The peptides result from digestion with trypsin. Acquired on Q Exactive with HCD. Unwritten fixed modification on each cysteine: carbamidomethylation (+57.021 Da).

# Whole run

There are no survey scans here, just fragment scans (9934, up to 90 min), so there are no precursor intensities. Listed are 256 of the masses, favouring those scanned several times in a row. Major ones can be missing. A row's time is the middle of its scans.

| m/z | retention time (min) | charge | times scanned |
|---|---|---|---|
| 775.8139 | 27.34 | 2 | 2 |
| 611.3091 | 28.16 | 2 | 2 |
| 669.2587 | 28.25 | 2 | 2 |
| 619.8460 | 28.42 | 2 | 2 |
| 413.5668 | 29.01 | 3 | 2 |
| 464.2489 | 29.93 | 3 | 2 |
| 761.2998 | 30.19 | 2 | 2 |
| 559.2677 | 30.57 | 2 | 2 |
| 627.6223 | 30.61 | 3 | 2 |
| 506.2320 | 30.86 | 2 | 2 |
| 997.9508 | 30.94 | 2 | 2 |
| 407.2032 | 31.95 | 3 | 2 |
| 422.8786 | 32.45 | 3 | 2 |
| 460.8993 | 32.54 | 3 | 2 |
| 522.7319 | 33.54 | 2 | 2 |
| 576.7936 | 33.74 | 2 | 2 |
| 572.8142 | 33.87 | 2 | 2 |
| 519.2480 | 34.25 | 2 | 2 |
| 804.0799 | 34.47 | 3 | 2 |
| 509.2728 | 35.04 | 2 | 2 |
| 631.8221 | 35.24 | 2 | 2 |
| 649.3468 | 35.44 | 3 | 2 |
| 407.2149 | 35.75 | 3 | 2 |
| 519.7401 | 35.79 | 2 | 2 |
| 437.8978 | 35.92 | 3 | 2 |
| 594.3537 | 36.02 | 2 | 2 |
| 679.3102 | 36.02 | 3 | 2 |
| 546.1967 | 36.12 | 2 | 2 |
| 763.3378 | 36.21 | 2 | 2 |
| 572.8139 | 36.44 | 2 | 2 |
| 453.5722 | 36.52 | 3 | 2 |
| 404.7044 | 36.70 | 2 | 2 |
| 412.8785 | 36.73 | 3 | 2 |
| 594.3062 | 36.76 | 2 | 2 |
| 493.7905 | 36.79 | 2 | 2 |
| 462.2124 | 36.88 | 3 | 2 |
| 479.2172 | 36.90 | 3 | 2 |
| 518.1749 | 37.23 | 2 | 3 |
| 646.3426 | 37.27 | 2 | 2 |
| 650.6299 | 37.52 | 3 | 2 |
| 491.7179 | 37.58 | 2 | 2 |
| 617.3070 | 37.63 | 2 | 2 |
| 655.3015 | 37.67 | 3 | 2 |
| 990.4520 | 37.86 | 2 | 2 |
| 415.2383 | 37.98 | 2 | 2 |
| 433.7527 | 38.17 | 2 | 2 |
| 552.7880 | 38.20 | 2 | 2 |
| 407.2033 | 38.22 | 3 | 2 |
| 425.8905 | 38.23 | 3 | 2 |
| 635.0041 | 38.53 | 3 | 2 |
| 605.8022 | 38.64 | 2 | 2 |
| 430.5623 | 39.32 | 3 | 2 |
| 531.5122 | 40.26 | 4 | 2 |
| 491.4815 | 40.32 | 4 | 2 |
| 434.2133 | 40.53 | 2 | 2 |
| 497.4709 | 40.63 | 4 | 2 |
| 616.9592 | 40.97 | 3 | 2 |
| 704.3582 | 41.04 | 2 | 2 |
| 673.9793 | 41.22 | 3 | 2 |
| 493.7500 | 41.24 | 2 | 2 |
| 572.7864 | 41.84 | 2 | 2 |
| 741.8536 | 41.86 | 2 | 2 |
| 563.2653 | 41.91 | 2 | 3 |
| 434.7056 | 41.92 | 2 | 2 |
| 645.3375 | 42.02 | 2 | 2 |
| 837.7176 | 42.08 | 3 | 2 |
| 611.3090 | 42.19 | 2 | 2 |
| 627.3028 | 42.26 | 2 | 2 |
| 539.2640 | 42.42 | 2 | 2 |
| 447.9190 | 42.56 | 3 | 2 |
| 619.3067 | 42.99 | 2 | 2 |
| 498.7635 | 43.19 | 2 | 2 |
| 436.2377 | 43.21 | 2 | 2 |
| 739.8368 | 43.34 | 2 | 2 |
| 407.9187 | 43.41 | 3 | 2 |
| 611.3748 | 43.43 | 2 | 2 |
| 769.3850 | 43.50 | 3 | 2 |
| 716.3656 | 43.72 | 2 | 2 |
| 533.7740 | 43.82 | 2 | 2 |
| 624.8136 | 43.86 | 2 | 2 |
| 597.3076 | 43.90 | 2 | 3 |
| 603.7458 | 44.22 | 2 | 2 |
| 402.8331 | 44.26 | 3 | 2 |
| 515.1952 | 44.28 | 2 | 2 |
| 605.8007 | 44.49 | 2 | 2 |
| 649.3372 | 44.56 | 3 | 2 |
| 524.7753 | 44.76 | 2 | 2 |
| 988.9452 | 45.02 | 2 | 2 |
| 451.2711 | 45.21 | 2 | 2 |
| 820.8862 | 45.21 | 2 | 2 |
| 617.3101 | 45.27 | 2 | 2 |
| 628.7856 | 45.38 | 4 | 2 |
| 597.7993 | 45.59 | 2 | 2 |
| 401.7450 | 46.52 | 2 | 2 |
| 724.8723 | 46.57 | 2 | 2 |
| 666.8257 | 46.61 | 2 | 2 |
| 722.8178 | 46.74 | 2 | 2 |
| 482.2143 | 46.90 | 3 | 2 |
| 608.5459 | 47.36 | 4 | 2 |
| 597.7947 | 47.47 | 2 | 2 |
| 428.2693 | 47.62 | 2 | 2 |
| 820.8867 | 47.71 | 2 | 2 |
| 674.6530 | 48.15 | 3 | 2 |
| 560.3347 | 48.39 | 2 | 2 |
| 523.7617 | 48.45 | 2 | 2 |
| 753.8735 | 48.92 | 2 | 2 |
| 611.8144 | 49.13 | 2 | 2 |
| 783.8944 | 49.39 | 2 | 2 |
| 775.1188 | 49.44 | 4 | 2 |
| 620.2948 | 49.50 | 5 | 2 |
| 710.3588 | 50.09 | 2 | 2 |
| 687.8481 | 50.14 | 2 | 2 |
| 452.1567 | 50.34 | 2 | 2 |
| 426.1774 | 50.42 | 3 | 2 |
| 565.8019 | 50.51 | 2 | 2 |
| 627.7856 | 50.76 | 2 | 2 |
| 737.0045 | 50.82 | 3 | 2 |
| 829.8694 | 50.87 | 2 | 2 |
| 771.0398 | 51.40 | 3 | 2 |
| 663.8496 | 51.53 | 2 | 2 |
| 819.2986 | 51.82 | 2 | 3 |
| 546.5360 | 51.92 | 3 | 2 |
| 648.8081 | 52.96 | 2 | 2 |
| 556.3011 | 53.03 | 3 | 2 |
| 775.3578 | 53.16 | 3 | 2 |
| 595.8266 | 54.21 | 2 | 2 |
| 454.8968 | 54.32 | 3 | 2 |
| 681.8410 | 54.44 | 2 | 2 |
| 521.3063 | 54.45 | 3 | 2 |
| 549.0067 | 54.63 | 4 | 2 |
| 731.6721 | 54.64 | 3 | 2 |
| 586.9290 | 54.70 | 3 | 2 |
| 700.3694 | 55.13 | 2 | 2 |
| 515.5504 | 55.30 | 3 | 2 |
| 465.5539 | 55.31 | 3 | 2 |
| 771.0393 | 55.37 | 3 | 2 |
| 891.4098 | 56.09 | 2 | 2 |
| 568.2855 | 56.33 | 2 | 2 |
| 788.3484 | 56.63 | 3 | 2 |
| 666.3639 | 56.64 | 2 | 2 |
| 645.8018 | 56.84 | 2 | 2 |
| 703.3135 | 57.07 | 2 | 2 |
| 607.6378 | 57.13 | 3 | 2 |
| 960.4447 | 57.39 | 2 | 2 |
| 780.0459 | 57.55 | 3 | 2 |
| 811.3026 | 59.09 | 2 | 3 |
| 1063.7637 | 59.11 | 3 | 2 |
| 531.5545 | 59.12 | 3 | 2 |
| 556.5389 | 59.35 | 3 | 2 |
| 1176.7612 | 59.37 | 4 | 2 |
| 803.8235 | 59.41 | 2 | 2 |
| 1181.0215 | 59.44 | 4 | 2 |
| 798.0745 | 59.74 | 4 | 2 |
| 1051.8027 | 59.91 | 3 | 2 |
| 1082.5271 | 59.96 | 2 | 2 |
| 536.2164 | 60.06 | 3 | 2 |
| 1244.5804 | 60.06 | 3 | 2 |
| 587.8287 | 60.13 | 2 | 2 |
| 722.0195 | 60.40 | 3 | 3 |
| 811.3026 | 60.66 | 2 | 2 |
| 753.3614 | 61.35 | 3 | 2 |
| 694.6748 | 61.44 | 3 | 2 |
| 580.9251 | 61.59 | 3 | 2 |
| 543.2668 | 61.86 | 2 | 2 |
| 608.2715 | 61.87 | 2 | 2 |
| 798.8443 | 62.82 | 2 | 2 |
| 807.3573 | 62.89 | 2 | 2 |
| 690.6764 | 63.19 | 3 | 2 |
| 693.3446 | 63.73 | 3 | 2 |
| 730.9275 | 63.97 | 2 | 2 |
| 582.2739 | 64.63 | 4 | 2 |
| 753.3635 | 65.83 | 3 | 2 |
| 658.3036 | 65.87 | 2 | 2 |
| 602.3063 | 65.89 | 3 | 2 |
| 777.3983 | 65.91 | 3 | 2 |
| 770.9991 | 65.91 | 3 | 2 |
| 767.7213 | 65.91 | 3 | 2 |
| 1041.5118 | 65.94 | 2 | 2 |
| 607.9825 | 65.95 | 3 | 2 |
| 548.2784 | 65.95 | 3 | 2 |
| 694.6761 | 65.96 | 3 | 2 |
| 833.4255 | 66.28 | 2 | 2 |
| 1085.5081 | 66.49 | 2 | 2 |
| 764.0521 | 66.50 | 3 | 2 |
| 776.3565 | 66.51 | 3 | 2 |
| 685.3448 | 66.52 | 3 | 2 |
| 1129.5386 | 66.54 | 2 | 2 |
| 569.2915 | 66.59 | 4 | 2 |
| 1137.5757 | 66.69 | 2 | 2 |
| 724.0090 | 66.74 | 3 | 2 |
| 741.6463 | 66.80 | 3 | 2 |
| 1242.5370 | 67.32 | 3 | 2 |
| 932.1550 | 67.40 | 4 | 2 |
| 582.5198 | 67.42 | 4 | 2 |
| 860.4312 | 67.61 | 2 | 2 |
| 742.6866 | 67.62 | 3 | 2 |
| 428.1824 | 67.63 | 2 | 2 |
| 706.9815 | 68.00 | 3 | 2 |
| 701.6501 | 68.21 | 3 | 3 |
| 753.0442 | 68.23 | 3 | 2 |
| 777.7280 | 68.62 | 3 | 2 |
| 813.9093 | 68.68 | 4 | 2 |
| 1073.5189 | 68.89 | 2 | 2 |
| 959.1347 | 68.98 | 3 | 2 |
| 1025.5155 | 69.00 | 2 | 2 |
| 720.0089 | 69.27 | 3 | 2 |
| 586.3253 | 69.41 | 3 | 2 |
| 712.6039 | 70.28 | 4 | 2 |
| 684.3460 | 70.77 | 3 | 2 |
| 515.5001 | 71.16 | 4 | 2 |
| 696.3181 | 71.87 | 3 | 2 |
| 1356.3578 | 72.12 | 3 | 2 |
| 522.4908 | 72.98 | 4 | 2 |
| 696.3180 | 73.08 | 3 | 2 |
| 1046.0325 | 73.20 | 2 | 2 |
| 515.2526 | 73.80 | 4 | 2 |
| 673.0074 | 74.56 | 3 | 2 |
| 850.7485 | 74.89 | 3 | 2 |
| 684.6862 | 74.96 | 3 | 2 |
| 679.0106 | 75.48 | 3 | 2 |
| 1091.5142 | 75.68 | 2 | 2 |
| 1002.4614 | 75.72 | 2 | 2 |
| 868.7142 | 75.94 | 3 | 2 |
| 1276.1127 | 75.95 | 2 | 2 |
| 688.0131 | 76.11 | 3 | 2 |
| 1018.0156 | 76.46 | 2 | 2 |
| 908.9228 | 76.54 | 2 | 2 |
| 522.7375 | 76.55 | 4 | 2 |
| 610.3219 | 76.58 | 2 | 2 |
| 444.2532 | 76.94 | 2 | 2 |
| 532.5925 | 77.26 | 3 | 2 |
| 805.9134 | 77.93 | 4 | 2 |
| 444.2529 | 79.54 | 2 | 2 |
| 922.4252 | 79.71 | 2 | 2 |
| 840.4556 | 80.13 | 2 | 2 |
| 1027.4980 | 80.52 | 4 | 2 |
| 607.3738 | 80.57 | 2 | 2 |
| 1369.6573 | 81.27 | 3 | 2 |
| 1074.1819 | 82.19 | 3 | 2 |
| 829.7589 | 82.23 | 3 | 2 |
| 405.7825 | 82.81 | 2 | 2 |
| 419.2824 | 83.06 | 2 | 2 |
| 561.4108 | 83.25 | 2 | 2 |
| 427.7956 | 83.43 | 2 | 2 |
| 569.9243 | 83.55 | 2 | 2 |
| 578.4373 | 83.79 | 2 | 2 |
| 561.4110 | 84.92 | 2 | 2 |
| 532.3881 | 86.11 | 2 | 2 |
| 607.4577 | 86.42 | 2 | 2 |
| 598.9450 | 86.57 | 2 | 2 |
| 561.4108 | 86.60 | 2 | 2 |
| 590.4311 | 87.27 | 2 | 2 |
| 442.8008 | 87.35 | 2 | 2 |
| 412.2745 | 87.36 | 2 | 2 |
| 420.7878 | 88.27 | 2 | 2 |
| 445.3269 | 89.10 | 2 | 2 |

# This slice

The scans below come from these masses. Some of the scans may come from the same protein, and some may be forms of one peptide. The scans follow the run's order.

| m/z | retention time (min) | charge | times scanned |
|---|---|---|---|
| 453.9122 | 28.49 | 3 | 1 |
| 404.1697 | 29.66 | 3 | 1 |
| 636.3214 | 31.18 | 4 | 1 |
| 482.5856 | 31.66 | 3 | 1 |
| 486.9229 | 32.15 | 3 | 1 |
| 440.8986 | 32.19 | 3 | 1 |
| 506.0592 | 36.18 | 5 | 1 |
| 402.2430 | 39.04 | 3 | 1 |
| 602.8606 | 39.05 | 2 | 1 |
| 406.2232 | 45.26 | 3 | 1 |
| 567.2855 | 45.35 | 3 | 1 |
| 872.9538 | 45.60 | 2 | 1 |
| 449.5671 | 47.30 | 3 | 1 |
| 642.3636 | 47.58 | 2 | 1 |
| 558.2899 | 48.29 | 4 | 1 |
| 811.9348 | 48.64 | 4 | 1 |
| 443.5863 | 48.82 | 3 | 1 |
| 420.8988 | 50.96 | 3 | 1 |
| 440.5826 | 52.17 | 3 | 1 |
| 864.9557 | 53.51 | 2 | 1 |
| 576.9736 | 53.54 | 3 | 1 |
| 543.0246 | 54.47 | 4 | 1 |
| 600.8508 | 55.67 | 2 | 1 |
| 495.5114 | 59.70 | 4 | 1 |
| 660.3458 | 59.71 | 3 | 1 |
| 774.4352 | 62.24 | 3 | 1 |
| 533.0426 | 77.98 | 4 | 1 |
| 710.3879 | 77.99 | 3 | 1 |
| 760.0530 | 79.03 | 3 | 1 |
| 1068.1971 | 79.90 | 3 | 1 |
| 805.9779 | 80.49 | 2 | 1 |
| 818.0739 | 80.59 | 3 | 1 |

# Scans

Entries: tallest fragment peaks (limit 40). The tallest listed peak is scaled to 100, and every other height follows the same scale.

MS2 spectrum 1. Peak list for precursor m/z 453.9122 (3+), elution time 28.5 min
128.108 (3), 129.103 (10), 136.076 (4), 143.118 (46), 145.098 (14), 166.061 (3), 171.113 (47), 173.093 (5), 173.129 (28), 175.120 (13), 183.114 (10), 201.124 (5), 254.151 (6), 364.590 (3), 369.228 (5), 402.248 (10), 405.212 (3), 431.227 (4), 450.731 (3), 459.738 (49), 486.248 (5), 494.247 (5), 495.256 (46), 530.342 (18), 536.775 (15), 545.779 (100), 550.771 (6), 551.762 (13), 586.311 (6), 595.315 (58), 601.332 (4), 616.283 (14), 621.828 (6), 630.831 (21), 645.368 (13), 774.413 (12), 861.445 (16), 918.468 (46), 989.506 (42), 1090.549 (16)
Assignments:
y1 +R: 175.12
y3 +LN: 402.25
y4 +K: 530.34
y5 +D: 645.37
y6 +E: 774.41
y7 +S: 861.45
y7++: 431.23
y8 +G: 918.47
y8++: 459.74
y9 +A: 989.51
y9++: 495.26
y10 +T: 1090.55
y10++: 545.78
y11++ +V: 595.32
y12++ +A: 630.83
b2 +VA: 171.11
y8-H2O++: 450.73
y9-H2O++: 486.25
y10-H2O++: 536.78
y12-H2O++: 621.83
a2: 143.12
TA-CO internal: 145.10
TA internal: 173.09
VT-CO internal: 173.13
VT-H2O internal: 183.11
VT internal: 201.12
Sequence: VAVTAGSEDKLNR - high, 99%

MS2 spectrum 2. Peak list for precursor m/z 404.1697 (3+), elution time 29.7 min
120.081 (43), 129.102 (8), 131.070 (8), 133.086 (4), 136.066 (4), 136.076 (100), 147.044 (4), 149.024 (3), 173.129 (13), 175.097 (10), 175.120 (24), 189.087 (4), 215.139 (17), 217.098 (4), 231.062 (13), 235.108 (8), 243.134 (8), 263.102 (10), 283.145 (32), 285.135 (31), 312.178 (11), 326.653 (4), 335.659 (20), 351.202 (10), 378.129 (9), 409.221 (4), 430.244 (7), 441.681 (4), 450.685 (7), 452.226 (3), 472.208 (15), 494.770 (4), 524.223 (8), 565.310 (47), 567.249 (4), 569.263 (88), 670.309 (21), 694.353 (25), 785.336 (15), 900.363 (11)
Assignments:
y1 +R: 175.12
y2 +H: 312.18
y3 +C: 472.21
y4 +P: 569.26
y4++: 285.14
y5 +T: 670.31
y5++: 335.66
y6 +D: 785.34
y7 +D: 900.36
y7++: 450.69
y8++ +F: 524.22
y5-H2O++: 326.65
y7-H2O++: 441.68
a2: 283.15
DD internal: 231.06
FD-CO internal: 235.11
FD internal: 263.10
FDD internal: 378.13
imm(F): 120.08
imm(Y): 136.08
Sequence: YFDDTPCHR - high, 99%

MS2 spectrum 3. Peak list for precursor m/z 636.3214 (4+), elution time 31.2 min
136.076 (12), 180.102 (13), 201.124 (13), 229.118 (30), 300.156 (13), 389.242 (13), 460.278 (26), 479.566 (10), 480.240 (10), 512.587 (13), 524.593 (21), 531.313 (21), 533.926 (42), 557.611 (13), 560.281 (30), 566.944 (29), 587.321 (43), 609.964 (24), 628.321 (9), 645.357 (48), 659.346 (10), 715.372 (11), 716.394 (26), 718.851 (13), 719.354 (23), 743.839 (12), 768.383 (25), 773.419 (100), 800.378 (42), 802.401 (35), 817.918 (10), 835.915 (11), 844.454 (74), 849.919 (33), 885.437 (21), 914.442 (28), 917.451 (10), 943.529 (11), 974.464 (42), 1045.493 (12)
Assignments:
y3 +LEK: 389.24
y4 +A: 460.28
y5 +A: 531.31
y6 +N: 645.36
y7 +A: 716.39
y8 +G: 773.42
y9 +A: 844.45
y10 +V: 943.53
b12++: 718.85
b12+++: 479.57
b13++ +Y: 800.38
b13+++: 533.93
b14++ +V: 849.92
b14+++: 566.94
b15++ +A: 885.44
y6-NH3: 628.32
imm(Y): 136.08
Sequence: IM(ox)ELHHDKHHAAYVAGANAALEK - fairly high, 90%

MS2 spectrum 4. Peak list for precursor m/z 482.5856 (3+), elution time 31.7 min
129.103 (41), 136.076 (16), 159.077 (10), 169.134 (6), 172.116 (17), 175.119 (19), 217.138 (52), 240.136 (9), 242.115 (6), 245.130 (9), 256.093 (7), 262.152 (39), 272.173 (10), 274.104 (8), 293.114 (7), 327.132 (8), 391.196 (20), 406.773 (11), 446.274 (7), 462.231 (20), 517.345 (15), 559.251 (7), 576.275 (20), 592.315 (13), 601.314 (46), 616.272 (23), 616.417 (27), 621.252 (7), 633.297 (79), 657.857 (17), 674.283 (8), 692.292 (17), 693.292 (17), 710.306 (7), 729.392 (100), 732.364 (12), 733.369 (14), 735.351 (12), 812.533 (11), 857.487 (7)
Assignments:
y1 +R: 175.12
y6: 729.39
y7 +K: 857.49
y11++: 601.31
y12++ +L: 657.86
b2 +ML: 245.13
y11-H2O++: 592.32
a2: 217.14
GTD-H2O internal: 256.09
GTD internal: 274.10
Sequence: MLGTDAKPTQVER - fairly high, 90%

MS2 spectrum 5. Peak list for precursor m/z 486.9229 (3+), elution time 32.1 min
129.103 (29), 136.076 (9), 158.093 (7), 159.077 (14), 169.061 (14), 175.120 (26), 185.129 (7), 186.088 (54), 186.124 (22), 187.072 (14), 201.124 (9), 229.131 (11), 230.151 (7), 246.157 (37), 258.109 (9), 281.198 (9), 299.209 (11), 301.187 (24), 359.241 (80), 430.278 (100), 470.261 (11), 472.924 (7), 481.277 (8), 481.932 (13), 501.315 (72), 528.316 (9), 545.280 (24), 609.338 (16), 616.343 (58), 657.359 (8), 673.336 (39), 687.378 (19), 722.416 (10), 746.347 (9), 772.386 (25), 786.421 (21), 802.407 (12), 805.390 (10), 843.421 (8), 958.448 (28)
Assignments:
y1 +R: 175.12
y2 +A: 246.16
y3 +I: 359.24
y4 +A: 430.28
y5 +A: 501.32
y6 +D: 616.34
y7 +A: 687.38
y8 +D: 802.41
b2 +GK: 186.12
b3 +I: 299.21
b5 +TQ: 528.32
b6 +E: 657.36
b7 +D: 772.39
b8 +A: 843.42
b9 +D: 958.45
y1-NH3: 158.09
y2-NH3: 229.13
b3-H2O: 281.20
DA-CO internal: 159.08
AI internal: 185.13
DA internal: 187.07
QE internal: 258.11
Sequence: GKITQEDADAAIAR - high, 99%
Another precursor seems to contribute: GQIGAPM(ox)PGK, 2+, precursor 486.25. Ions: b2 186.09, y3 301.19, y5 545.28, y7 673.34, y8 786.42

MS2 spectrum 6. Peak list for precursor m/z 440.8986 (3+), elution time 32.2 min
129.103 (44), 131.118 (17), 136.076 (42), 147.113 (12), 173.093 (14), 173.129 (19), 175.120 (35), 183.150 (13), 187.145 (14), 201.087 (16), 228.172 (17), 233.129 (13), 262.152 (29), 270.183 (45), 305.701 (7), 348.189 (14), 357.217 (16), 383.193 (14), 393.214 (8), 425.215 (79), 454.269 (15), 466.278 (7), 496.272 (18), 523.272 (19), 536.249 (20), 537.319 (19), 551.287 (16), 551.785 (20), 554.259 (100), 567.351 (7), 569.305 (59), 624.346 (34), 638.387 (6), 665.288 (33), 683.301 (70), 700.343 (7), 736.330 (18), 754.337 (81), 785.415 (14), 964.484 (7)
Assignments:
y1 +R: 175.12
y2 +S: 262.15
y3 +Y: 425.22
y4 +E: 554.26
y5 +E: 683.30
y6 +A: 754.34
y8 +PI: 964.48
b2 +VK: 228.17
b3 +E: 357.22
b4 +P: 454.27
b5 +I: 567.35
b6 +A: 638.39
y4-H2O: 536.25
y5-H2O: 665.29
y6-H2O: 736.33
AE-CO internal: 173.09
AE internal: 201.09
imm(Y): 136.08
Sequence: VKEPIAEEYSR - high, 99%

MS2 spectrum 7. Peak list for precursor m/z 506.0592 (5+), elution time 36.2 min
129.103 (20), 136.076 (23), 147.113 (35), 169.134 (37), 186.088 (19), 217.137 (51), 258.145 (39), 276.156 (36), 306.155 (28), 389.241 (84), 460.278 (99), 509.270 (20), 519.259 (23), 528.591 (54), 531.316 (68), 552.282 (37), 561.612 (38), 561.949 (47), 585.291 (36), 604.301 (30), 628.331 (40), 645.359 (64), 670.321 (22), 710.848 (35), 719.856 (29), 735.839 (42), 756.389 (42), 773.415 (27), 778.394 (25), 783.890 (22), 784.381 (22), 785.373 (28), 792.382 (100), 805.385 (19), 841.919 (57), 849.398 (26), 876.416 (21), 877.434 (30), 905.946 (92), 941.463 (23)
Against scan 3, this peptide measures about 16.00 Da lighter. The peaks in common include scan 3's y3, y4, y5, y6 and y8. Shifted by that mass, divided by the ion's charge: scan 3's b12++ to 710.85, b13++ to 792.38, b13+++ to 528.59, b14++ to 841.92, b14+++ to 561.61.
Assignments:
y1 +K: 147.11
y2 +E: 276.16
y3 +L: 389.24
y4 +A: 460.28
y5 +A: 531.32
y6 +N: 645.36
y8 +GA: 773.42
b12++: 710.85
b13++ +Y: 792.38
b13+++: 528.59
b14++ +V: 841.92
b14+++: 561.61
b15++ +A: 877.43
b15+++: 585.29
b16++ +G: 905.95
b16+++: 604.30
b17++ +A: 941.46
y1-H2O: 129.10
y2-H2O: 258.15
y6-NH3: 628.33
y8-NH3: 756.39
a2: 217.14
AN internal: 186.09
imm(Y): 136.08
b14+++ 13C: 561.95
Sequence: IMELHHDKHHAAYVAGANAALEK - high, 99%

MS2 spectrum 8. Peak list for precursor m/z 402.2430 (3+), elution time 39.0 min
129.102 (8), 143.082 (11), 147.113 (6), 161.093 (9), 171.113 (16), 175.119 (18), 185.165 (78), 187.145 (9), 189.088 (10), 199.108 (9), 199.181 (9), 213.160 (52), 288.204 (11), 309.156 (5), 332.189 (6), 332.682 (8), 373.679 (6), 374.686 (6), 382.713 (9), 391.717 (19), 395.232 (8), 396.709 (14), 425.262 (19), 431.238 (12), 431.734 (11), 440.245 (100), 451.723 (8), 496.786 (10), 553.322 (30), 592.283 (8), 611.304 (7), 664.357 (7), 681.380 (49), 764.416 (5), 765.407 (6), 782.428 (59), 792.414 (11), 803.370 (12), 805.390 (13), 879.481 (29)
Assignments:
y1 +R: 175.12
y2 +I: 288.20
y3 +H: 425.26
y4 +Q: 553.32
y5 +Q: 681.38
y6 +T: 782.43
y6++: 391.72
y7 +P: 879.48
y7++: 440.25
y8++ +I: 496.79
b2 +VL: 213.16
y5-NH3: 664.36
y5-NH3++: 332.68
y6-H2O: 764.42
y6-NH3: 765.41
y6-H2O++: 382.71
y7-H2O++: 431.24
y7-NH3++: 431.73
a2: 185.17
PT-CO internal: 171.11
PT internal: 199.11
PTQQH internal: 592.28
Sequence: VLIPTQQHIR - high, 99%

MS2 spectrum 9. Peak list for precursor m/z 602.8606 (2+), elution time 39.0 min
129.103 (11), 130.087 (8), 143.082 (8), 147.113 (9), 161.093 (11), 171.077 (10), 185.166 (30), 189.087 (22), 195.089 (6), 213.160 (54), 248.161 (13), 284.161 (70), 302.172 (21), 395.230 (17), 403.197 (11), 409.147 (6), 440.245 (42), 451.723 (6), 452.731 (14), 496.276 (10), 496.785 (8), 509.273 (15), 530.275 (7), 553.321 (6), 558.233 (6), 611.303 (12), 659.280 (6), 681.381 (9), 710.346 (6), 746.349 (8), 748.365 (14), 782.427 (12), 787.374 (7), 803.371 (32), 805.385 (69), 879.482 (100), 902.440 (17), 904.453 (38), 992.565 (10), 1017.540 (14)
The same neutral mass as scan 8, at another charge and at about the same time. Shared peaks include scan 8's b2, y4, y5, y6, y7, y7++ and y8++.
Assignments:
y4: 553.32
y5 +Q: 681.38
y6 +T: 782.43
y7 +P: 879.48
y7++: 440.25
y8 +I: 992.57
y8++: 496.79
b2 +VL: 213.16
a2: 185.17
Sequence: VLIPTQQHIR - high, 99%
Another precursor seems to contribute: STLVGHDTFTK, 2+, precursor 603.31. Ions: y1 147.11, b2 189.09, y2 248.16, b3 302.17, y3 395.23, y4 496.28, y5 611.30, b7 710.35, y6 748.37, y7 805.39, y8 904.45, y9 1017.54

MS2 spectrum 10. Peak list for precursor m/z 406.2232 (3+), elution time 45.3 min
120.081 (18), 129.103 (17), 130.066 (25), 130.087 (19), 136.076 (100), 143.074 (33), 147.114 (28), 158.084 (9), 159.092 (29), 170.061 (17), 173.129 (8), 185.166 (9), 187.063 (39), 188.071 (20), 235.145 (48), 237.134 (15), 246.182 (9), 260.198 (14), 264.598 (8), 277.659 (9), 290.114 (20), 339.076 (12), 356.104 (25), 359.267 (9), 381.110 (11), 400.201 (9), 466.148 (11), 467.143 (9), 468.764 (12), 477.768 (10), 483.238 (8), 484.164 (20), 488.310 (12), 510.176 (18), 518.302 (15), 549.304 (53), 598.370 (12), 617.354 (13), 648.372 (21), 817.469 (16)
Assignments:
y1 +K: 147.11
y2 +V: 246.18
y3 +L: 359.27
y4 +E: 488.31
y5 +E: 617.35
y7 +TV: 817.47
y8++ +H: 477.77
b3 +YVH: 400.20
y1-H2O: 129.10
y1-NH3: 130.09
y8-H2O++: 468.76
y9-H2O++: 518.30
b4-H2O: 483.24
a2: 235.15
imm(Y): 136.08
Sequence: YVHTVEELVK - high, 99%

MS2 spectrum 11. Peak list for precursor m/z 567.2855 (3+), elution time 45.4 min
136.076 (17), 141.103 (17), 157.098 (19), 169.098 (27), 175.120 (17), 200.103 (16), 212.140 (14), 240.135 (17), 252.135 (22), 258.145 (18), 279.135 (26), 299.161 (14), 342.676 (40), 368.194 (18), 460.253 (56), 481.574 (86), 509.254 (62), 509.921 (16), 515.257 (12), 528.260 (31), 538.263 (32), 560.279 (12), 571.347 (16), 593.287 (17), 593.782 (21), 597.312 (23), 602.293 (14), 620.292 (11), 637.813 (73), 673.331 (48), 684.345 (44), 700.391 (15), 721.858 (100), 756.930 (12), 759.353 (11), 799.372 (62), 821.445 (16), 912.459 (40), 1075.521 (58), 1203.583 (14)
Assignments:
y1 +R: 175.12
y4 +GVE: 460.25
y5 +H: 597.31
y5++: 299.16
y6 +S: 684.35
y6++: 342.68
y7 +D: 799.37
y8 +L: 912.46
y9 +Y: 1075.52
y9++: 538.26
y10 +Q: 1203.58
y10++: 602.29
y11++ +A: 637.81
y12++ +A: 673.33
y13++ +P: 721.86
y13+++: 481.57
y14+++ +T: 515.26
b2 +VG: 157.10
b3 +T: 258.15
y10-H2O++: 593.29
y10-NH3++: 593.78
b3-H2O: 240.14
PA-CO internal: 141.10
PA internal: 169.10
AQ internal: 200.10
PAAQ internal: 368.19
imm(Y): 136.08
Sequence: VGTPAAQYLDSHGVER - high, 99%

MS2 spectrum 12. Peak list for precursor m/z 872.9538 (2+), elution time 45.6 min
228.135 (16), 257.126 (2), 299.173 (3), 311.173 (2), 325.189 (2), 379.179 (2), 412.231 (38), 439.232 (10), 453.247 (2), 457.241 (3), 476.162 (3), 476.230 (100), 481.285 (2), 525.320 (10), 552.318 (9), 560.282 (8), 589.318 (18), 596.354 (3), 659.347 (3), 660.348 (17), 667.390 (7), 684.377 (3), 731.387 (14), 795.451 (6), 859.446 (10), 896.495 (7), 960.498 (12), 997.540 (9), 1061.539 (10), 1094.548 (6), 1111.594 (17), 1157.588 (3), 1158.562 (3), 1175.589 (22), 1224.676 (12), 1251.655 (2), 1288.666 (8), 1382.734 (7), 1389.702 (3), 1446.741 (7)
Assignments:
y3 +GM(ox)R: 379.18
y4 +P: 476.23
y5 +L: 589.32
y6 +A: 660.35
y7 +A: 731.39
y8 +Q: 859.45
y9 +T: 960.50
y10 +T: 1061.54
y11 +N: 1175.59
y12 +L: 1288.67
y13 +T: 1389.70
y14 +G: 1446.74
b3 +GAV: 228.14
b4 +A: 299.17
b6 +GT: 457.24
b8 +LN: 684.38
y4-CH4SO: 412.23
y5-CH4SO: 525.32
y6-CH4SO: 596.35
y7-CH4SO: 667.39
y8-CH4SO: 795.45
y9-CH4SO: 896.50
y10-CH4SO: 997.54
y11-CH4SO: 1111.59
y11-H2O: 1157.59
y11-NH3: 1158.56
y12-CH4SO: 1224.68
y14-CH4SO: 1382.73
b6-H2O: 439.23
b7-H2O: 552.32
b14-H2O: 1251.66
Sequence: GAVAGTLNTTQAALPGM(ox)R - high, 99%

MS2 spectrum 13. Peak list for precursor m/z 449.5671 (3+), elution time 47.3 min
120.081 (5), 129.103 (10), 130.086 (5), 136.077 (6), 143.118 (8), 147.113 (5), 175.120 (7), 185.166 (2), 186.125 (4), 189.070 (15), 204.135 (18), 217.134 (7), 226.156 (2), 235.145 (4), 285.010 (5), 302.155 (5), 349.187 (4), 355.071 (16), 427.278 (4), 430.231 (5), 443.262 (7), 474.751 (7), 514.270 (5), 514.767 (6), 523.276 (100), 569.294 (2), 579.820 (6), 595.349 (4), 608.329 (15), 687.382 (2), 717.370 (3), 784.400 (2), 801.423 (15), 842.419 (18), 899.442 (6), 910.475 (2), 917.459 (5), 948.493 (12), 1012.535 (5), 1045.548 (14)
Assignments:
y1 +K: 147.11
y2 +G: 204.14
y4 +PE: 430.23
y6 +RT: 687.38
y7 +N: 801.42
y8 +F: 948.49
y8++: 474.75
y9 +P: 1045.55
y9++: 523.28
y9+++: 349.19
y10++ +L: 579.82
y11++ +G: 608.33
b2 +MG: 189.07
b3 +L: 302.16
y1-H2O: 129.10
y1-NH3: 130.09
y2-H2O: 186.13
y7-NH3: 784.40
y9-H2O++: 514.27
y9-NH3++: 514.77
imm(F): 120.08
Sequence: MGLPFNRTPEGK - high, 99%

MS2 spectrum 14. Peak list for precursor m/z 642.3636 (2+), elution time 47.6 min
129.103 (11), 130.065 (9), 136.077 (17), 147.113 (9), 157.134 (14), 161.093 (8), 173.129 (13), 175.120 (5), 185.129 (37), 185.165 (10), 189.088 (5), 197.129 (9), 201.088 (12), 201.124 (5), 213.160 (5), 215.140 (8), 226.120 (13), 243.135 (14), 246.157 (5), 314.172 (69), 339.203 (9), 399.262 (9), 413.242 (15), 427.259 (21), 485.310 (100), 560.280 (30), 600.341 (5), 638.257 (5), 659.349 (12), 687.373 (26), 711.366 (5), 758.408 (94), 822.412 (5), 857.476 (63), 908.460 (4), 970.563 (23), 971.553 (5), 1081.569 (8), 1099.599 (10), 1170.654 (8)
Assignments:
y1 +K: 147.11
y4 +PQI: 485.31
y5 +D: 600.34
y6 +S: 687.37
y7 +A: 758.41
y8 +V: 857.48
y9 +L: 970.56
y10 +E: 1099.60
y11 +A: 1170.65
b2 +IA: 185.13
b3 +E: 314.17
b4 +L: 427.26
y1-H2O: 129.10
a2: 157.13
a4: 399.26
LV-CO internal: 185.17
AE internal: 201.09
LV internal: 213.16
EL-CO internal: 215.14
PQ internal: 226.12
EL internal: 243.14
PQI internal: 339.20
AELV internal: 413.24
Sequence: IAELVASDPQIK - high, 99%

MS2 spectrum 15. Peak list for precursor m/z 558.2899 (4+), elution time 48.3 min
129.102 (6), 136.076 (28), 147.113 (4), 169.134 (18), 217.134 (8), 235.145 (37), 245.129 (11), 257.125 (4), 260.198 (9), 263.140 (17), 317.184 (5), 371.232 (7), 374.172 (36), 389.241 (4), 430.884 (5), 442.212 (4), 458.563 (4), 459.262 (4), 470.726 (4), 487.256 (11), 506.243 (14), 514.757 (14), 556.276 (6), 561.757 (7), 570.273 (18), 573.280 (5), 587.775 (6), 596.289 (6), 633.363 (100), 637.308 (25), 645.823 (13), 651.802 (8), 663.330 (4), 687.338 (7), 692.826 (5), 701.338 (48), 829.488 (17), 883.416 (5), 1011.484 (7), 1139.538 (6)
Assignments:
y1 +K: 147.11
y2 +I: 260.20
y3 +E: 389.24
y5 +PF: 633.36
y5++: 317.18
y7 +PV: 829.49
b2 +VY: 263.14
b11++: 573.28
b12++ +Q: 637.31
b13++ +Q: 701.34
y1-H2O: 129.10
y3-H2O: 371.23
b2-H2O: 245.13
b13-NH3++: 692.83
a2: 235.15
QQ internal: 257.13
PFE internal: 374.17
PFEI internal: 487.26
imm(Y): 136.08
Sequence: VYAGPNHPHTAQQPVPFEIK - fairly high, 90%

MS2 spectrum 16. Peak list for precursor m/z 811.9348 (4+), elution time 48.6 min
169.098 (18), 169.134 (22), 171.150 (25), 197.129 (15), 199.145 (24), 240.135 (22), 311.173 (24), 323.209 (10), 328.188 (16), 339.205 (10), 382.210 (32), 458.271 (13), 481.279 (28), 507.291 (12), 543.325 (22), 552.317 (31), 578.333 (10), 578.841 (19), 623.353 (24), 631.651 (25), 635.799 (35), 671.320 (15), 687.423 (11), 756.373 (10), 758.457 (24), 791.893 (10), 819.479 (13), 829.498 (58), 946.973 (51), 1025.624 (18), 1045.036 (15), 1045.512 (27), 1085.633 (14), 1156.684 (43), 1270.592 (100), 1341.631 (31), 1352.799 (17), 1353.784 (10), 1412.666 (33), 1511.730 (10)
Assignments:
y12: 1270.59
y12++: 635.80
y13 +A: 1341.63
y13++: 671.32
y14 +A: 1412.67
y15 +V: 1511.73
y15++: 756.37
y16++ +A: 791.89
y20++: 946.97
y20+++: 631.65
y22++ +PV: 1045.04
b2 +VV: 199.15
b3 +E: 328.19
b9++: 458.27
b11 +VA: 1085.63
b11++: 543.33
b12 +A: 1156.68
b12++: 578.84
b14 +PV: 1352.80
a2: 171.15
PA internal: 169.10
PV-CO internal: 169.13
PV internal: 197.13
AAP internal: 240.14
PAAA internal: 311.17
PPK internal: 323.21
APVA internal: 339.21
PAAAA internal: 382.21
PAAAAV internal: 481.28
Sequence: VVEPPKPAPVAAPVPAAAAVAAPQSGDTHMQAAK - fairly high, 90%

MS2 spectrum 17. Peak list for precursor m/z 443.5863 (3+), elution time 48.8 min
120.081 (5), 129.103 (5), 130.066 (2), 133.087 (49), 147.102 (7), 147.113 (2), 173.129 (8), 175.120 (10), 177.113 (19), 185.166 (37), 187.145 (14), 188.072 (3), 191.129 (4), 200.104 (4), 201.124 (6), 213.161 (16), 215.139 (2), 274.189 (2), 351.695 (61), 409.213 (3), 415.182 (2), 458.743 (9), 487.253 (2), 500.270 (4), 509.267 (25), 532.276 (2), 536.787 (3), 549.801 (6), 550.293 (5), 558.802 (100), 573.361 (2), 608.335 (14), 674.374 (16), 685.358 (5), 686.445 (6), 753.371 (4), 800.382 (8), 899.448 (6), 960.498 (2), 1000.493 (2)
Assignments:
y1 +R: 175.12
y5++: 351.70
y6++ +D: 409.21
y7++ +V: 458.74
y8++ +T: 509.27
y9++ +V: 558.80
y10++ +V: 608.34
b2 +LV: 213.16
y3-NH3: 500.27
y5-NH3: 685.36
y6-NH3: 800.38
y7-NH3: 899.45
y8-NH3: 1000.49
y9-H2O++: 549.80
y9-NH3++: 550.29
a2: 185.17
VT-CO internal: 173.13
VT internal: 201.12
Sequence: LVVTVDGQWRR - high, 99%

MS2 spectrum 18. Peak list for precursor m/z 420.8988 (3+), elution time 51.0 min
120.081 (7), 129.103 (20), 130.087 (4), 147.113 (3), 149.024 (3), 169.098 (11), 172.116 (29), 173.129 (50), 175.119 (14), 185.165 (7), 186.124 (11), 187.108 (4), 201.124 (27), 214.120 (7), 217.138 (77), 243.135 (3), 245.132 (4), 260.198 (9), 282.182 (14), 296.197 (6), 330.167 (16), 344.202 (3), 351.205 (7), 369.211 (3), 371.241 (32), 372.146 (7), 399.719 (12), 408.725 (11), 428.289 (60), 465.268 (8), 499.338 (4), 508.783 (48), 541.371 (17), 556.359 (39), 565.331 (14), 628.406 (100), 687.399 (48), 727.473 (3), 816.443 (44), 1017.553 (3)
Assignments:
y1 +R: 175.12
y3 +PV: 371.24
y3++: 186.12
y4 +K: 499.34
y5 +G: 556.36
y6 +M: 687.40
y6++: 344.20
y7 +E: 816.44
y7++: 408.73
y8++ +L: 465.27
y9++ +S: 508.78
y10++ +I: 565.33
b2 +MI: 245.13
y7-H2O++: 399.72
a2: 217.14
IS-CO internal: 173.13
IS internal: 201.12
LE internal: 243.14
SLE internal: 330.17
Sequence: MISLEMGKPVR - high, 99%
Another precursor seems to contribute: GGVSLPALK, 2+, precursor 421.26. Ions: y1 147.11, b3 214.12, y2 260.20, y4 428.29, y5 541.37, y6 628.41, y7 727.47

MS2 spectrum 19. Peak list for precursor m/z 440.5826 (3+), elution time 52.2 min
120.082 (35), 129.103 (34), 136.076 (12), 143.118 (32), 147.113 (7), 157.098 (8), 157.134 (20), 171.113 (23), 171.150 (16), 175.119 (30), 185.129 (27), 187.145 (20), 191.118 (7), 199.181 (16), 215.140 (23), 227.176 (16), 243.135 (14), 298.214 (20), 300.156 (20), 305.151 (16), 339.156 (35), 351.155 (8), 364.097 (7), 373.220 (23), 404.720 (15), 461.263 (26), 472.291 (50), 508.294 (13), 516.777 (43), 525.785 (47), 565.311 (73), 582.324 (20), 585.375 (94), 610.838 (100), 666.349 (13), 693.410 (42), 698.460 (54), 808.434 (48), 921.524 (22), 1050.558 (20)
Assignments:
y1 +R: 175.12
y4 +GYL: 508.29
y5 +G: 565.31
y6 +K: 693.41
y7 +D: 808.43
y7++: 404.72
y8 +L: 921.52
y8++: 461.26
y9 +E: 1050.56
y9++: 525.79
y10++ +I: 582.32
y11++ +G: 610.84
b2 +VG: 157.10
b10++: 516.78
a2: 129.10
GI-CO internal: 143.12
GI internal: 171.11
IE-CO internal: 215.14
IE internal: 243.14
GIE internal: 300.16
imm(Y): 136.08
Sequence: VGIELDKGGYLR - high, 99%

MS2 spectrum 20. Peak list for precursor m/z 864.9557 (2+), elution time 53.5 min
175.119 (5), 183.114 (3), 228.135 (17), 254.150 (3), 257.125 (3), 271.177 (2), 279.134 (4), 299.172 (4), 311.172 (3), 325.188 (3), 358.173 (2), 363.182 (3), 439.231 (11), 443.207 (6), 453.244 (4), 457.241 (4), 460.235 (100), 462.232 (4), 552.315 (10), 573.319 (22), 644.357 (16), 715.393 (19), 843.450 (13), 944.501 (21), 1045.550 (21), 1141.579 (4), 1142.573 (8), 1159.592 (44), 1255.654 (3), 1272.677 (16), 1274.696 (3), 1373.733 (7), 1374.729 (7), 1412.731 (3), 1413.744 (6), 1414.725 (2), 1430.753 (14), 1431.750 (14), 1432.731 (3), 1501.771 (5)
Relative to scan 12, the neutral mass is about 16.00 Da lighter. The peaks in common include that scan's b3, b4 and b6. Moved by the same mass: scan 12's y3 to 363.18, y4 to 460.24, y5 to 573.32, y6 to 644.36, y7 to 715.39.
Assignments:
y1 +R: 175.12
y3 +GM: 363.18
y4 +P: 460.24
y5 +L: 573.32
y6 +A: 644.36
y7 +A: 715.39
y8 +Q: 843.45
y9 +T: 944.50
y10 +T: 1045.55
y11 +N: 1159.59
y12 +L: 1272.68
y13 +T: 1373.73
y14 +G: 1430.75
y15 +A: 1501.77
b3 +GAV: 228.14
b4 +A: 299.17
b6 +GT: 457.24
y4-NH3: 443.21
y11-H2O: 1141.58
y11-NH3: 1142.57
y12-NH3: 1255.65
y14-H2O: 1412.73
b6-H2O: 439.23
b7-H2O: 552.32
a4: 271.18
y13 13C: 1374.73
y14 13C: 1431.75
Sequence: GAVAGTLNTTQAALPGMR - high, 99%

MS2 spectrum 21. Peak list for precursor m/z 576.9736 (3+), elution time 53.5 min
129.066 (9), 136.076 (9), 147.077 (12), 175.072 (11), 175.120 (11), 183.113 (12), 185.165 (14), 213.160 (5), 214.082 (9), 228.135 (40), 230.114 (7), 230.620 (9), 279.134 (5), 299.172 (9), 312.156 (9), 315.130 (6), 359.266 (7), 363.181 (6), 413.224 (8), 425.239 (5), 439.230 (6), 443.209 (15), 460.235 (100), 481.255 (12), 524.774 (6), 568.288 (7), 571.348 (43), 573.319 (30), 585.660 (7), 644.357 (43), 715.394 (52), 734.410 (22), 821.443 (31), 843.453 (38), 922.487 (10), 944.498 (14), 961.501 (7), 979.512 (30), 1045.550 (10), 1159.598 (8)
Same neutral mass as scan 20, at another charge and at about the same time. Recurring here: scan 20's y4, y5, y6, y7, y8, y9, y10 and y11.
Assignments:
y1 +R: 175.12
y3 +GM: 363.18
y4 +P: 460.24
y4++: 230.62
y5 +L: 573.32
y6 +A: 644.36
y7 +A: 715.39
y8 +Q: 843.45
y9 +T: 944.50
y10 +T: 1045.55
y11 +N: 1159.60
b2 +GA: 129.07
b3 +V: 228.14
b4 +A: 299.17
y4-NH3: 443.21
b6-H2O: 439.23
TQ internal: 230.11
Sequence: GAVAGTLNTTQAALPGMR - high, 99%
Another precursor seems to contribute: SSGTSYPDVLK, 2+, precursor 577.29. Ions: b2 175.07, y3 359.27, y5 571.35, y6 734.41, y7 821.44, y8 922.49, y9 979.51

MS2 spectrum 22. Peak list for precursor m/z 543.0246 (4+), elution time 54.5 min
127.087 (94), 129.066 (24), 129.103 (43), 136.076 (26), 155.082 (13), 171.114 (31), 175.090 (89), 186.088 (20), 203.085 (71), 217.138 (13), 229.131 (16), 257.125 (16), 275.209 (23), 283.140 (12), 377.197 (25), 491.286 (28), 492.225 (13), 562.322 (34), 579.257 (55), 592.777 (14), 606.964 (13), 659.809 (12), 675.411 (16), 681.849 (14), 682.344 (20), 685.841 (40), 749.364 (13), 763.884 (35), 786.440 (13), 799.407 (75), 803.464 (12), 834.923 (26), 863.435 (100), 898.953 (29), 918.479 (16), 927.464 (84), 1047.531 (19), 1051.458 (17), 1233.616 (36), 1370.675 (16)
Assignments:
y2 +KK: 275.21
y4 +SE: 491.29
y5 +A: 562.32
y6 +L: 675.41
y7 +Q: 803.46
y9 +ED: 1047.53
y10 +W: 1233.62
y11 +H: 1370.68
y11++: 685.84
y13++ +GV: 763.88
y15++ +AA: 834.92
y16++ +G: 863.44
y17++ +A: 898.95
y18++ +G: 927.46
b2 +AM: 203.09
y1-H2O: 129.10
y7-NH3: 786.44
a2: 175.09
GA internal: 129.07
IG internal: 171.11
GAG internal: 186.09
GAGA internal: 257.13
Sequence: AMIGAGAAGVHWEDQLASEKK - high, 99%

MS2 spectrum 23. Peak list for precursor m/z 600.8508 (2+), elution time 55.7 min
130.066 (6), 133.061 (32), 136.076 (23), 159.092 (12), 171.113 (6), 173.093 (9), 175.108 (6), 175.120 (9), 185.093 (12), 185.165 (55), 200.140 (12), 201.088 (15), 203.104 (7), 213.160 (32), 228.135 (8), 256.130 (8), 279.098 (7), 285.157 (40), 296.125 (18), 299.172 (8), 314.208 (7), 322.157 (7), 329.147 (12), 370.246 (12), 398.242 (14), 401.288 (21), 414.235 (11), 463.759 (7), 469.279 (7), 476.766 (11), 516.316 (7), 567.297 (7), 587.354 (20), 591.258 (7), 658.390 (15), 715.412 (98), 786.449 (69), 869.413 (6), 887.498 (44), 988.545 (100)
Assignments:
y1 +R: 175.12
y3 +LL: 401.29
y4 +D: 516.32
y5 +A: 587.35
y6 +A: 658.39
y7 +G: 715.41
y8 +A: 786.45
y9 +T: 887.50
y10 +T: 988.55
b2 +LV: 213.16
b3 +T: 314.21
a2: 185.17
TA internal: 173.09
TT-CO internal: 175.11
TT-H2O internal: 185.09
TT internal: 203.10
Sequence: LVTTAGAADLLR - high, 99%

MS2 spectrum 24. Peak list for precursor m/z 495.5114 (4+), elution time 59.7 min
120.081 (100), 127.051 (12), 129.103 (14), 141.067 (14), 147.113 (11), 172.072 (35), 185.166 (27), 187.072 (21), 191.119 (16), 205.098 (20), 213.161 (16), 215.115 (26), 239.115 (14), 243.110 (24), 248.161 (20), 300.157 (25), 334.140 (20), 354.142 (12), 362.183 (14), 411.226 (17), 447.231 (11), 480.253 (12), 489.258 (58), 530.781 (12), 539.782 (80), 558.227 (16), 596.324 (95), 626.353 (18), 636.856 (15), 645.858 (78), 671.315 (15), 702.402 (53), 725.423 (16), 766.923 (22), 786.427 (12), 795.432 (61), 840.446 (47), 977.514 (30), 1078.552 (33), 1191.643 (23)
Assignments:
y1 +K: 147.11
y2 +T: 248.16
y3 +Y: 411.23
y5 +SK: 626.35
y6 +V: 725.42
y7 +D: 840.45
y8 +H: 977.51
y8++: 489.26
y9 +T: 1078.55
y9++: 539.78
y10 +I: 1191.64
y10++: 596.32
y11++ +V: 645.86
y12++ +L: 702.40
y13++ +E: 766.92
y14++ +G: 795.43
b3 +GGG: 172.07
b4 +A: 243.11
y1-H2O: 129.10
y8-H2O++: 480.25
y9-H2O++: 530.78
y11-H2O++: 636.86
y14-H2O++: 786.43
b8-H2O: 671.32
a4: 215.12
LV-CO internal: 185.17
GE internal: 187.07
FG internal: 205.10
LV internal: 213.16
TH internal: 239.12
GEL internal: 300.16
FGE internal: 334.14
THD internal: 354.14
imm(F): 120.08
Sequence: GGGAFGELVITHDVSKYTK - high, 99%

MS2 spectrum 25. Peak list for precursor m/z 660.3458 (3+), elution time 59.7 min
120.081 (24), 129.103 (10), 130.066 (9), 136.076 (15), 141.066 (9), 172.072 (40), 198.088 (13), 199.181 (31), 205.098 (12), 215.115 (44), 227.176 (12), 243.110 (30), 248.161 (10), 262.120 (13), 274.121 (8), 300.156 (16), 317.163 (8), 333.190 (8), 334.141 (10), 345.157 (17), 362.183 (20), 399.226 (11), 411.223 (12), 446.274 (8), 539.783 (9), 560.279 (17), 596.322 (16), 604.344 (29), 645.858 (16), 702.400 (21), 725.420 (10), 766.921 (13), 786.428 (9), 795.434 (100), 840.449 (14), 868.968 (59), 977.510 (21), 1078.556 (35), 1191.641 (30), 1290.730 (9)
The same neutral mass as scan 24, in a different charge state and at about the same time. The peaks in common include scan 24's y9, y9++, y10, y10++, y11++, y12++, y13++ and y14++.
Assignments:
y2 +TK: 248.16
y3 +Y: 411.22
y6 +VSK: 725.42
y7 +D: 840.45
y8 +H: 977.51
y9 +T: 1078.56
y9++: 539.78
y10 +I: 1191.64
y10++: 596.32
y11++ +V: 645.86
y12++ +L: 702.40
y13++ +E: 766.92
y14++ +G: 795.43
y15++ +F: 868.97
b3 +GGG: 172.07
b4 +A: 243.11
y1-H2O: 129.10
y14-H2O++: 786.43
a4: 215.12
FG internal: 205.10
GEL internal: 300.16
FGE internal: 334.14
GELV internal: 399.23
imm(F): 120.08
imm(Y): 136.08
Sequence: GGGAFGELVITHDVSKYTK - high, 99%

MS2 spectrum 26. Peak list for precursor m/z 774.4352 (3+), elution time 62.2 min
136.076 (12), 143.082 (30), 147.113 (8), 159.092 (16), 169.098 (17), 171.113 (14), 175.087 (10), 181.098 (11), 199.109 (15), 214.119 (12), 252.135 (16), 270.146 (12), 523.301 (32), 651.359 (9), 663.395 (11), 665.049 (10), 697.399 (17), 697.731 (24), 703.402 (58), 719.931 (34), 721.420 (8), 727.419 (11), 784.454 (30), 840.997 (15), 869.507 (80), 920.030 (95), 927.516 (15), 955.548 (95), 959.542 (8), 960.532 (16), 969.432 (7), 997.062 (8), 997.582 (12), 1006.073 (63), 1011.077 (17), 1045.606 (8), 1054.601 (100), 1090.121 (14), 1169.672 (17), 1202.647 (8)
Assignments:
y9: 959.54
y11 +PI: 1169.67
y12++ +R: 663.40
y13++ +L: 719.93
y14++ +E: 784.45
y15++ +I: 841.00
y16++ +G: 869.51
y17++ +T: 920.03
y18++ +A: 955.55
y19++ +T: 1006.07
y20++ +P: 1054.60
y20+++: 703.40
y21++ +A: 1090.12
b2 +AA: 143.08
b3 +A: 214.12
y19-H2O++: 997.06
y20-H2O++: 1045.61
AP internal: 169.10
GI internal: 171.11
PT-H2O internal: 181.10
PT internal: 199.11
APT-H2O internal: 252.14
APT internal: 270.15
Sequence: AAAPTATGIELRPISGGTLLQQR - high, 99%

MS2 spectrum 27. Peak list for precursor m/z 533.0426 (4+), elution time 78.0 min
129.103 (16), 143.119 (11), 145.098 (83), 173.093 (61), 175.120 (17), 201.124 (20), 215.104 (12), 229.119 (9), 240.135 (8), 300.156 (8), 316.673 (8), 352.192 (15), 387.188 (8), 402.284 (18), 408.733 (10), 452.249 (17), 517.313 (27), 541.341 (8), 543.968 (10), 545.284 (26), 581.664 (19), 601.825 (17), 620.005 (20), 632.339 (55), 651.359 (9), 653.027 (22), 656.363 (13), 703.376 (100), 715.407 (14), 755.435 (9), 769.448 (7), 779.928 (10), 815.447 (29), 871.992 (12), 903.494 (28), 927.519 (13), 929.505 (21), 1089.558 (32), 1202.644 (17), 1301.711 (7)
Assignments:
y1 +R: 175.12
y3 +VK: 402.28
y4 +D: 517.31
y5 +D: 632.34
y5++: 316.67
y6 +A: 703.38
y6++: 352.19
y7++ +L: 408.73
y8 +S: 903.49
y8++: 452.25
y10 +GE: 1089.56
y10++: 545.28
y11 +I: 1202.64
y11++: 601.83
y12 +V: 1301.71
y12++: 651.36
y13++ +K: 715.41
y14++ +E: 779.93
y15++ +A: 815.45
y15+++: 543.97
y16++ +L: 871.99
y16+++: 581.66
y17++ +D: 929.51
y17+++: 620.01
y18+++ +V: 653.03
b2 +TA: 173.09
b4 +VD: 387.19
b9: 927.52
a2: 145.10
SL internal: 201.12
VD internal: 215.10
DL internal: 229.12
DLA internal: 300.16
Sequence: TAVDLAEKVIGESLADDVKR - high, 99%

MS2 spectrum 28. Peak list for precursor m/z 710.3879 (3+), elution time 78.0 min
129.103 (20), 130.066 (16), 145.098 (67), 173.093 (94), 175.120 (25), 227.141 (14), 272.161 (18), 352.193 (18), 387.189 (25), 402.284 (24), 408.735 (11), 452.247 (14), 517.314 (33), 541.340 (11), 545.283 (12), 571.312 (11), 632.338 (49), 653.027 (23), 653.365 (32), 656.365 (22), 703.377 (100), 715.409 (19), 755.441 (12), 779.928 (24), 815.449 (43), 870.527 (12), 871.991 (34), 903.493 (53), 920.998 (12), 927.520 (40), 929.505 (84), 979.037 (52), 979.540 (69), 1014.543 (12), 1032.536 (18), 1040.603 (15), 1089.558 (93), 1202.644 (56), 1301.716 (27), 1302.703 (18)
Same neutral mass as scan 27, at another charge and at about the same time. Shared peaks include scan 27's y11, y12, y13++, y14++, y15++, y16++, y17++ and y18+++.
Assignments:
y1 +R: 175.12
y3 +VK: 402.28
y4 +D: 517.31
y5 +D: 632.34
y6 +A: 703.38
y6++: 352.19
y7++ +L: 408.74
y8 +S: 903.49
y8++: 452.25
y9 +E: 1032.54
y10 +G: 1089.56
y10++: 545.28
y11 +I: 1202.64
y12 +V: 1301.72
y13++ +K: 715.41
y14++ +E: 779.93
y15++ +A: 815.45
y16++ +L: 871.99
y17++ +D: 929.51
y18++ +V: 979.04
y18+++: 653.03
b2 +TA: 173.09
b3 +V: 272.16
b4 +D: 387.19
b6 +LA: 571.31
b9 +EKV: 927.52
b10 +I: 1040.60
y17-NH3++: 921.00
a2: 145.10
y18+++ 13C: 653.37
y18++ 13C: 979.54
Sequence: TAVDLAEKVIGESLADDVKR - high, 99%

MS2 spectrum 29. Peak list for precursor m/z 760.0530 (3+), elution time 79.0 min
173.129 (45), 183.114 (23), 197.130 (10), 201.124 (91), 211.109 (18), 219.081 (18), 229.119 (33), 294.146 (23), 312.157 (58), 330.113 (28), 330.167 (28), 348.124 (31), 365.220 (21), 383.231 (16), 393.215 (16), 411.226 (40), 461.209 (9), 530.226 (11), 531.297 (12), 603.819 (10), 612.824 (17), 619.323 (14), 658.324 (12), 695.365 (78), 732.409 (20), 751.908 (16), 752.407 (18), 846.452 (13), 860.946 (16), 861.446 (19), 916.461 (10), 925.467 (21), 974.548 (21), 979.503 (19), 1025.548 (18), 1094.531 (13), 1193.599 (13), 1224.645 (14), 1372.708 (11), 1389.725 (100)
Assignments:
y5: 658.32
y8 +HAI: 979.50
y9 +D: 1094.53
y10 +V: 1193.60
y12 +PV: 1389.73
y12++: 695.37
y13++ +I: 751.91
y15++ +SM: 860.95
y16++ +E: 925.47
b2 +EV: 229.12
b3 +T: 330.17
y12-NH3: 1372.71
y16-H2O++: 916.46
b2-H2O: 211.11
b3-H2O: 312.16
b4-H2O: 411.23
a2: 201.12
PV internal: 197.13
SM internal: 219.08
ESM-H2O internal: 330.11
ESM internal: 348.12
ESMI internal: 461.21
PVVDHA internal: 619.32
y13++ 13C: 752.41
y15++ 13C: 861.45
Sequence: EVTVESMIPVVDHAINKSYF - high, 99%

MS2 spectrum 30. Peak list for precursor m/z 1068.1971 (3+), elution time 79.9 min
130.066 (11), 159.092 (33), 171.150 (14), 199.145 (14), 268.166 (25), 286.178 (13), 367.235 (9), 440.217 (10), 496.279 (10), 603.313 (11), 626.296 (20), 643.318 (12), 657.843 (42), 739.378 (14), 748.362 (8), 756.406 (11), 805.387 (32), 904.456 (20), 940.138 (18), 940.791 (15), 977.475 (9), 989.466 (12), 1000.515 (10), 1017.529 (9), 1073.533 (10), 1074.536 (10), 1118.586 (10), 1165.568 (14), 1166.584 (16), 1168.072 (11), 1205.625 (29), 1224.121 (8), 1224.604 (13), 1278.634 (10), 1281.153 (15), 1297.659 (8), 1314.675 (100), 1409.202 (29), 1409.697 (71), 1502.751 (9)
Assignments:
y17++: 1000.52
y20++ +DWF: 1224.60
y21++ +L: 1281.15
y23++ +PC: 1409.70
y25++ +SV: 1502.75
b2 +VV: 199.15
b3 +S: 286.18
b3-H2O: 268.17
b4-H2O: 367.24
a2: 171.15
imm(W): 159.09
Sequence: VVSVPCLDWFLEQDQ(deam)AYRDEVIPPAVR - very low, 25%; VVSVPCLDWFLEQ(deam)DQAYRDEVIPPAVR - very low, 25%

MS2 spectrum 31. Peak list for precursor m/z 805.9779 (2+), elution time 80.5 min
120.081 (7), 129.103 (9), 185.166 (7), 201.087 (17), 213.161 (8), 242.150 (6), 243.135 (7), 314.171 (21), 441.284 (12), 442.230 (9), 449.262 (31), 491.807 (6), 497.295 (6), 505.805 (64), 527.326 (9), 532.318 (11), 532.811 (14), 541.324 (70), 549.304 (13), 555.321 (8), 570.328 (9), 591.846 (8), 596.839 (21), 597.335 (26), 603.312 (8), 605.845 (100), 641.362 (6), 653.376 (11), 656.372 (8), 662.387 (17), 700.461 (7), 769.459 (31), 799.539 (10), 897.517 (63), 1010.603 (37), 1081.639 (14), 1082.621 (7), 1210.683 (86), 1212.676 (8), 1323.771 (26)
Assignments:
b5: 441.28
b6 +N: 555.32
b7 +T: 656.37
b8 +I: 769.46
b9 +Q: 897.52
b9++: 449.26
b10 +I: 1010.60
b10++: 505.81
b11 +A: 1081.64
b11++: 541.32
b12 +E: 1210.68
b12++: 605.85
b13 +L: 1323.77
b13++: 662.39
b10-NH3++: 497.30
b11-H2O++: 532.32
b11-NH3++: 532.81
b12-H2O++: 596.84
b12-NH3++: 597.34
b13-H2O++: 653.38
LV-CO internal: 185.17
AE internal: 201.09
LV internal: 213.16
IQ internal: 242.15
EL internal: 243.14
IAE internal: 314.17
QIAE internal: 442.23
Sequence: KGAALNTIQIAELLVG - high, 99%

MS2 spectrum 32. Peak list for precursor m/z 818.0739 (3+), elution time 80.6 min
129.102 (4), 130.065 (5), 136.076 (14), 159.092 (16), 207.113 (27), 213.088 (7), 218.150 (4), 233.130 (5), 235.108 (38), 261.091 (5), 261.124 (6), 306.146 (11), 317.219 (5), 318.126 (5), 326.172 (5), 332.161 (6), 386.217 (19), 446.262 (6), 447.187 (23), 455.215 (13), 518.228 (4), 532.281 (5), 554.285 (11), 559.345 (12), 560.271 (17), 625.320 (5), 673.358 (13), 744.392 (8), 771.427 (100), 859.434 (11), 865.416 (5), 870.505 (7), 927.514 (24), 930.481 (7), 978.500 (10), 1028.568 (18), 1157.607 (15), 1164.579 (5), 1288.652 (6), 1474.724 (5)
Assignments:
y2 +AK: 218.15
y3 +V: 317.22
y4 +E: 446.26
y5 +L: 559.35
y7 +PD: 771.43
y7++: 386.22
y8 +V: 870.51
y9 +G: 927.51
y10 +T: 1028.57
y11 +E: 1157.61
y12 +M: 1288.65
y13 +W: 1474.72
b2 +AY: 235.11
b3 +A: 306.15
b8: 865.42
b9 +I: 978.50
b10 +W: 1164.58
y1-H2O: 129.10
a2: 207.11
PD internal: 213.09
PY-CO internal: 233.13
ME internal: 261.09
PY internal: 261.12
WM internal: 318.13
PDL internal: 326.17
YAP internal: 332.16
PYAD internal: 447.19
PDLE internal: 455.22
PDLEV internal: 554.29
PYADL internal: 560.27
PDLEVA internal: 625.32
PYADLI internal: 673.36
imm(Y): 136.08
imm(W): 159.09
Sequence: AYAPYADLIWMETGVPDLEVAK - high, 99%

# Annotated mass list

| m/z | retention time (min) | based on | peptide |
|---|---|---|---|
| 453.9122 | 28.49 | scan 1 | VAVTAGSEDKLNR |
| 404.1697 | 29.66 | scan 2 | YFDDTPCHR |
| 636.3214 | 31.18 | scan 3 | IM(ox)ELHHDKHHAAYVAGANAALEK |
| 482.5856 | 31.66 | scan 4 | MLGTDAKPTQVER |
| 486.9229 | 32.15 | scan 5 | GKITQEDADAAIAR |
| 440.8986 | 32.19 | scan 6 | VKEPIAEEYSR |
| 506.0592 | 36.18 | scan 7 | IMELHHDKHHAAYVAGANAALEK |
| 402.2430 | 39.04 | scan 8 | VLIPTQQHIR |
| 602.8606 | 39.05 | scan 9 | VLIPTQQHIR |
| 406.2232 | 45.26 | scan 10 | YVHTVEELVK |
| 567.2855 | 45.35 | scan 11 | VGTPAAQYLDSHGVER |
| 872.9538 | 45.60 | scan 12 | GAVAGTLNTTQAALPGM(ox)R |
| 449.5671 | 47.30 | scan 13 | MGLPFNRTPEGK |
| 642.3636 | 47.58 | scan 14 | IAELVASDPQIK |
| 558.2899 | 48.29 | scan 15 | VYAGPNHPHTAQQPVPFEIK |
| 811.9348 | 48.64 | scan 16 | VVEPPKPAPVAAPVPAAAAVAAPQSGDTHMQAAK |
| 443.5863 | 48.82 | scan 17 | LVVTVDGQWRR |
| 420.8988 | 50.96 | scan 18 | MISLEMGKPVR |
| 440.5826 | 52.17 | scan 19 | VGIELDKGGYLR |
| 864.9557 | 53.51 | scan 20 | GAVAGTLNTTQAALPGMR |
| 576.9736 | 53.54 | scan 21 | GAVAGTLNTTQAALPGMR |
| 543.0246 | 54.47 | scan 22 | AMIGAGAAGVHWEDQLASEKK |
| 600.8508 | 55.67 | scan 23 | LVTTAGAADLLR |
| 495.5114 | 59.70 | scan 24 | GGGAFGELVITHDVSKYTK |
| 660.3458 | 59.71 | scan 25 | GGGAFGELVITHDVSKYTK |
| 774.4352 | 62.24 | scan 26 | AAAPTATGIELRPISGGTLLQQR |
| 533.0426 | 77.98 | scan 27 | TAVDLAEKVIGESLADDVKR |
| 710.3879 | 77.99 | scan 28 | TAVDLAEKVIGESLADDVKR |
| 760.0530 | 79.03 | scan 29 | EVTVESMIPVVDHAINKSYF |
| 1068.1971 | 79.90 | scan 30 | VVSVPCLDWFLEQDQ(deam)AYRDEVIPPAVR (only a guess) |
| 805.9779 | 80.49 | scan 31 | KGAALNTIQIAELLVG |
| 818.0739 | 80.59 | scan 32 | AYAPYADLIWMETGVPDLEVAK |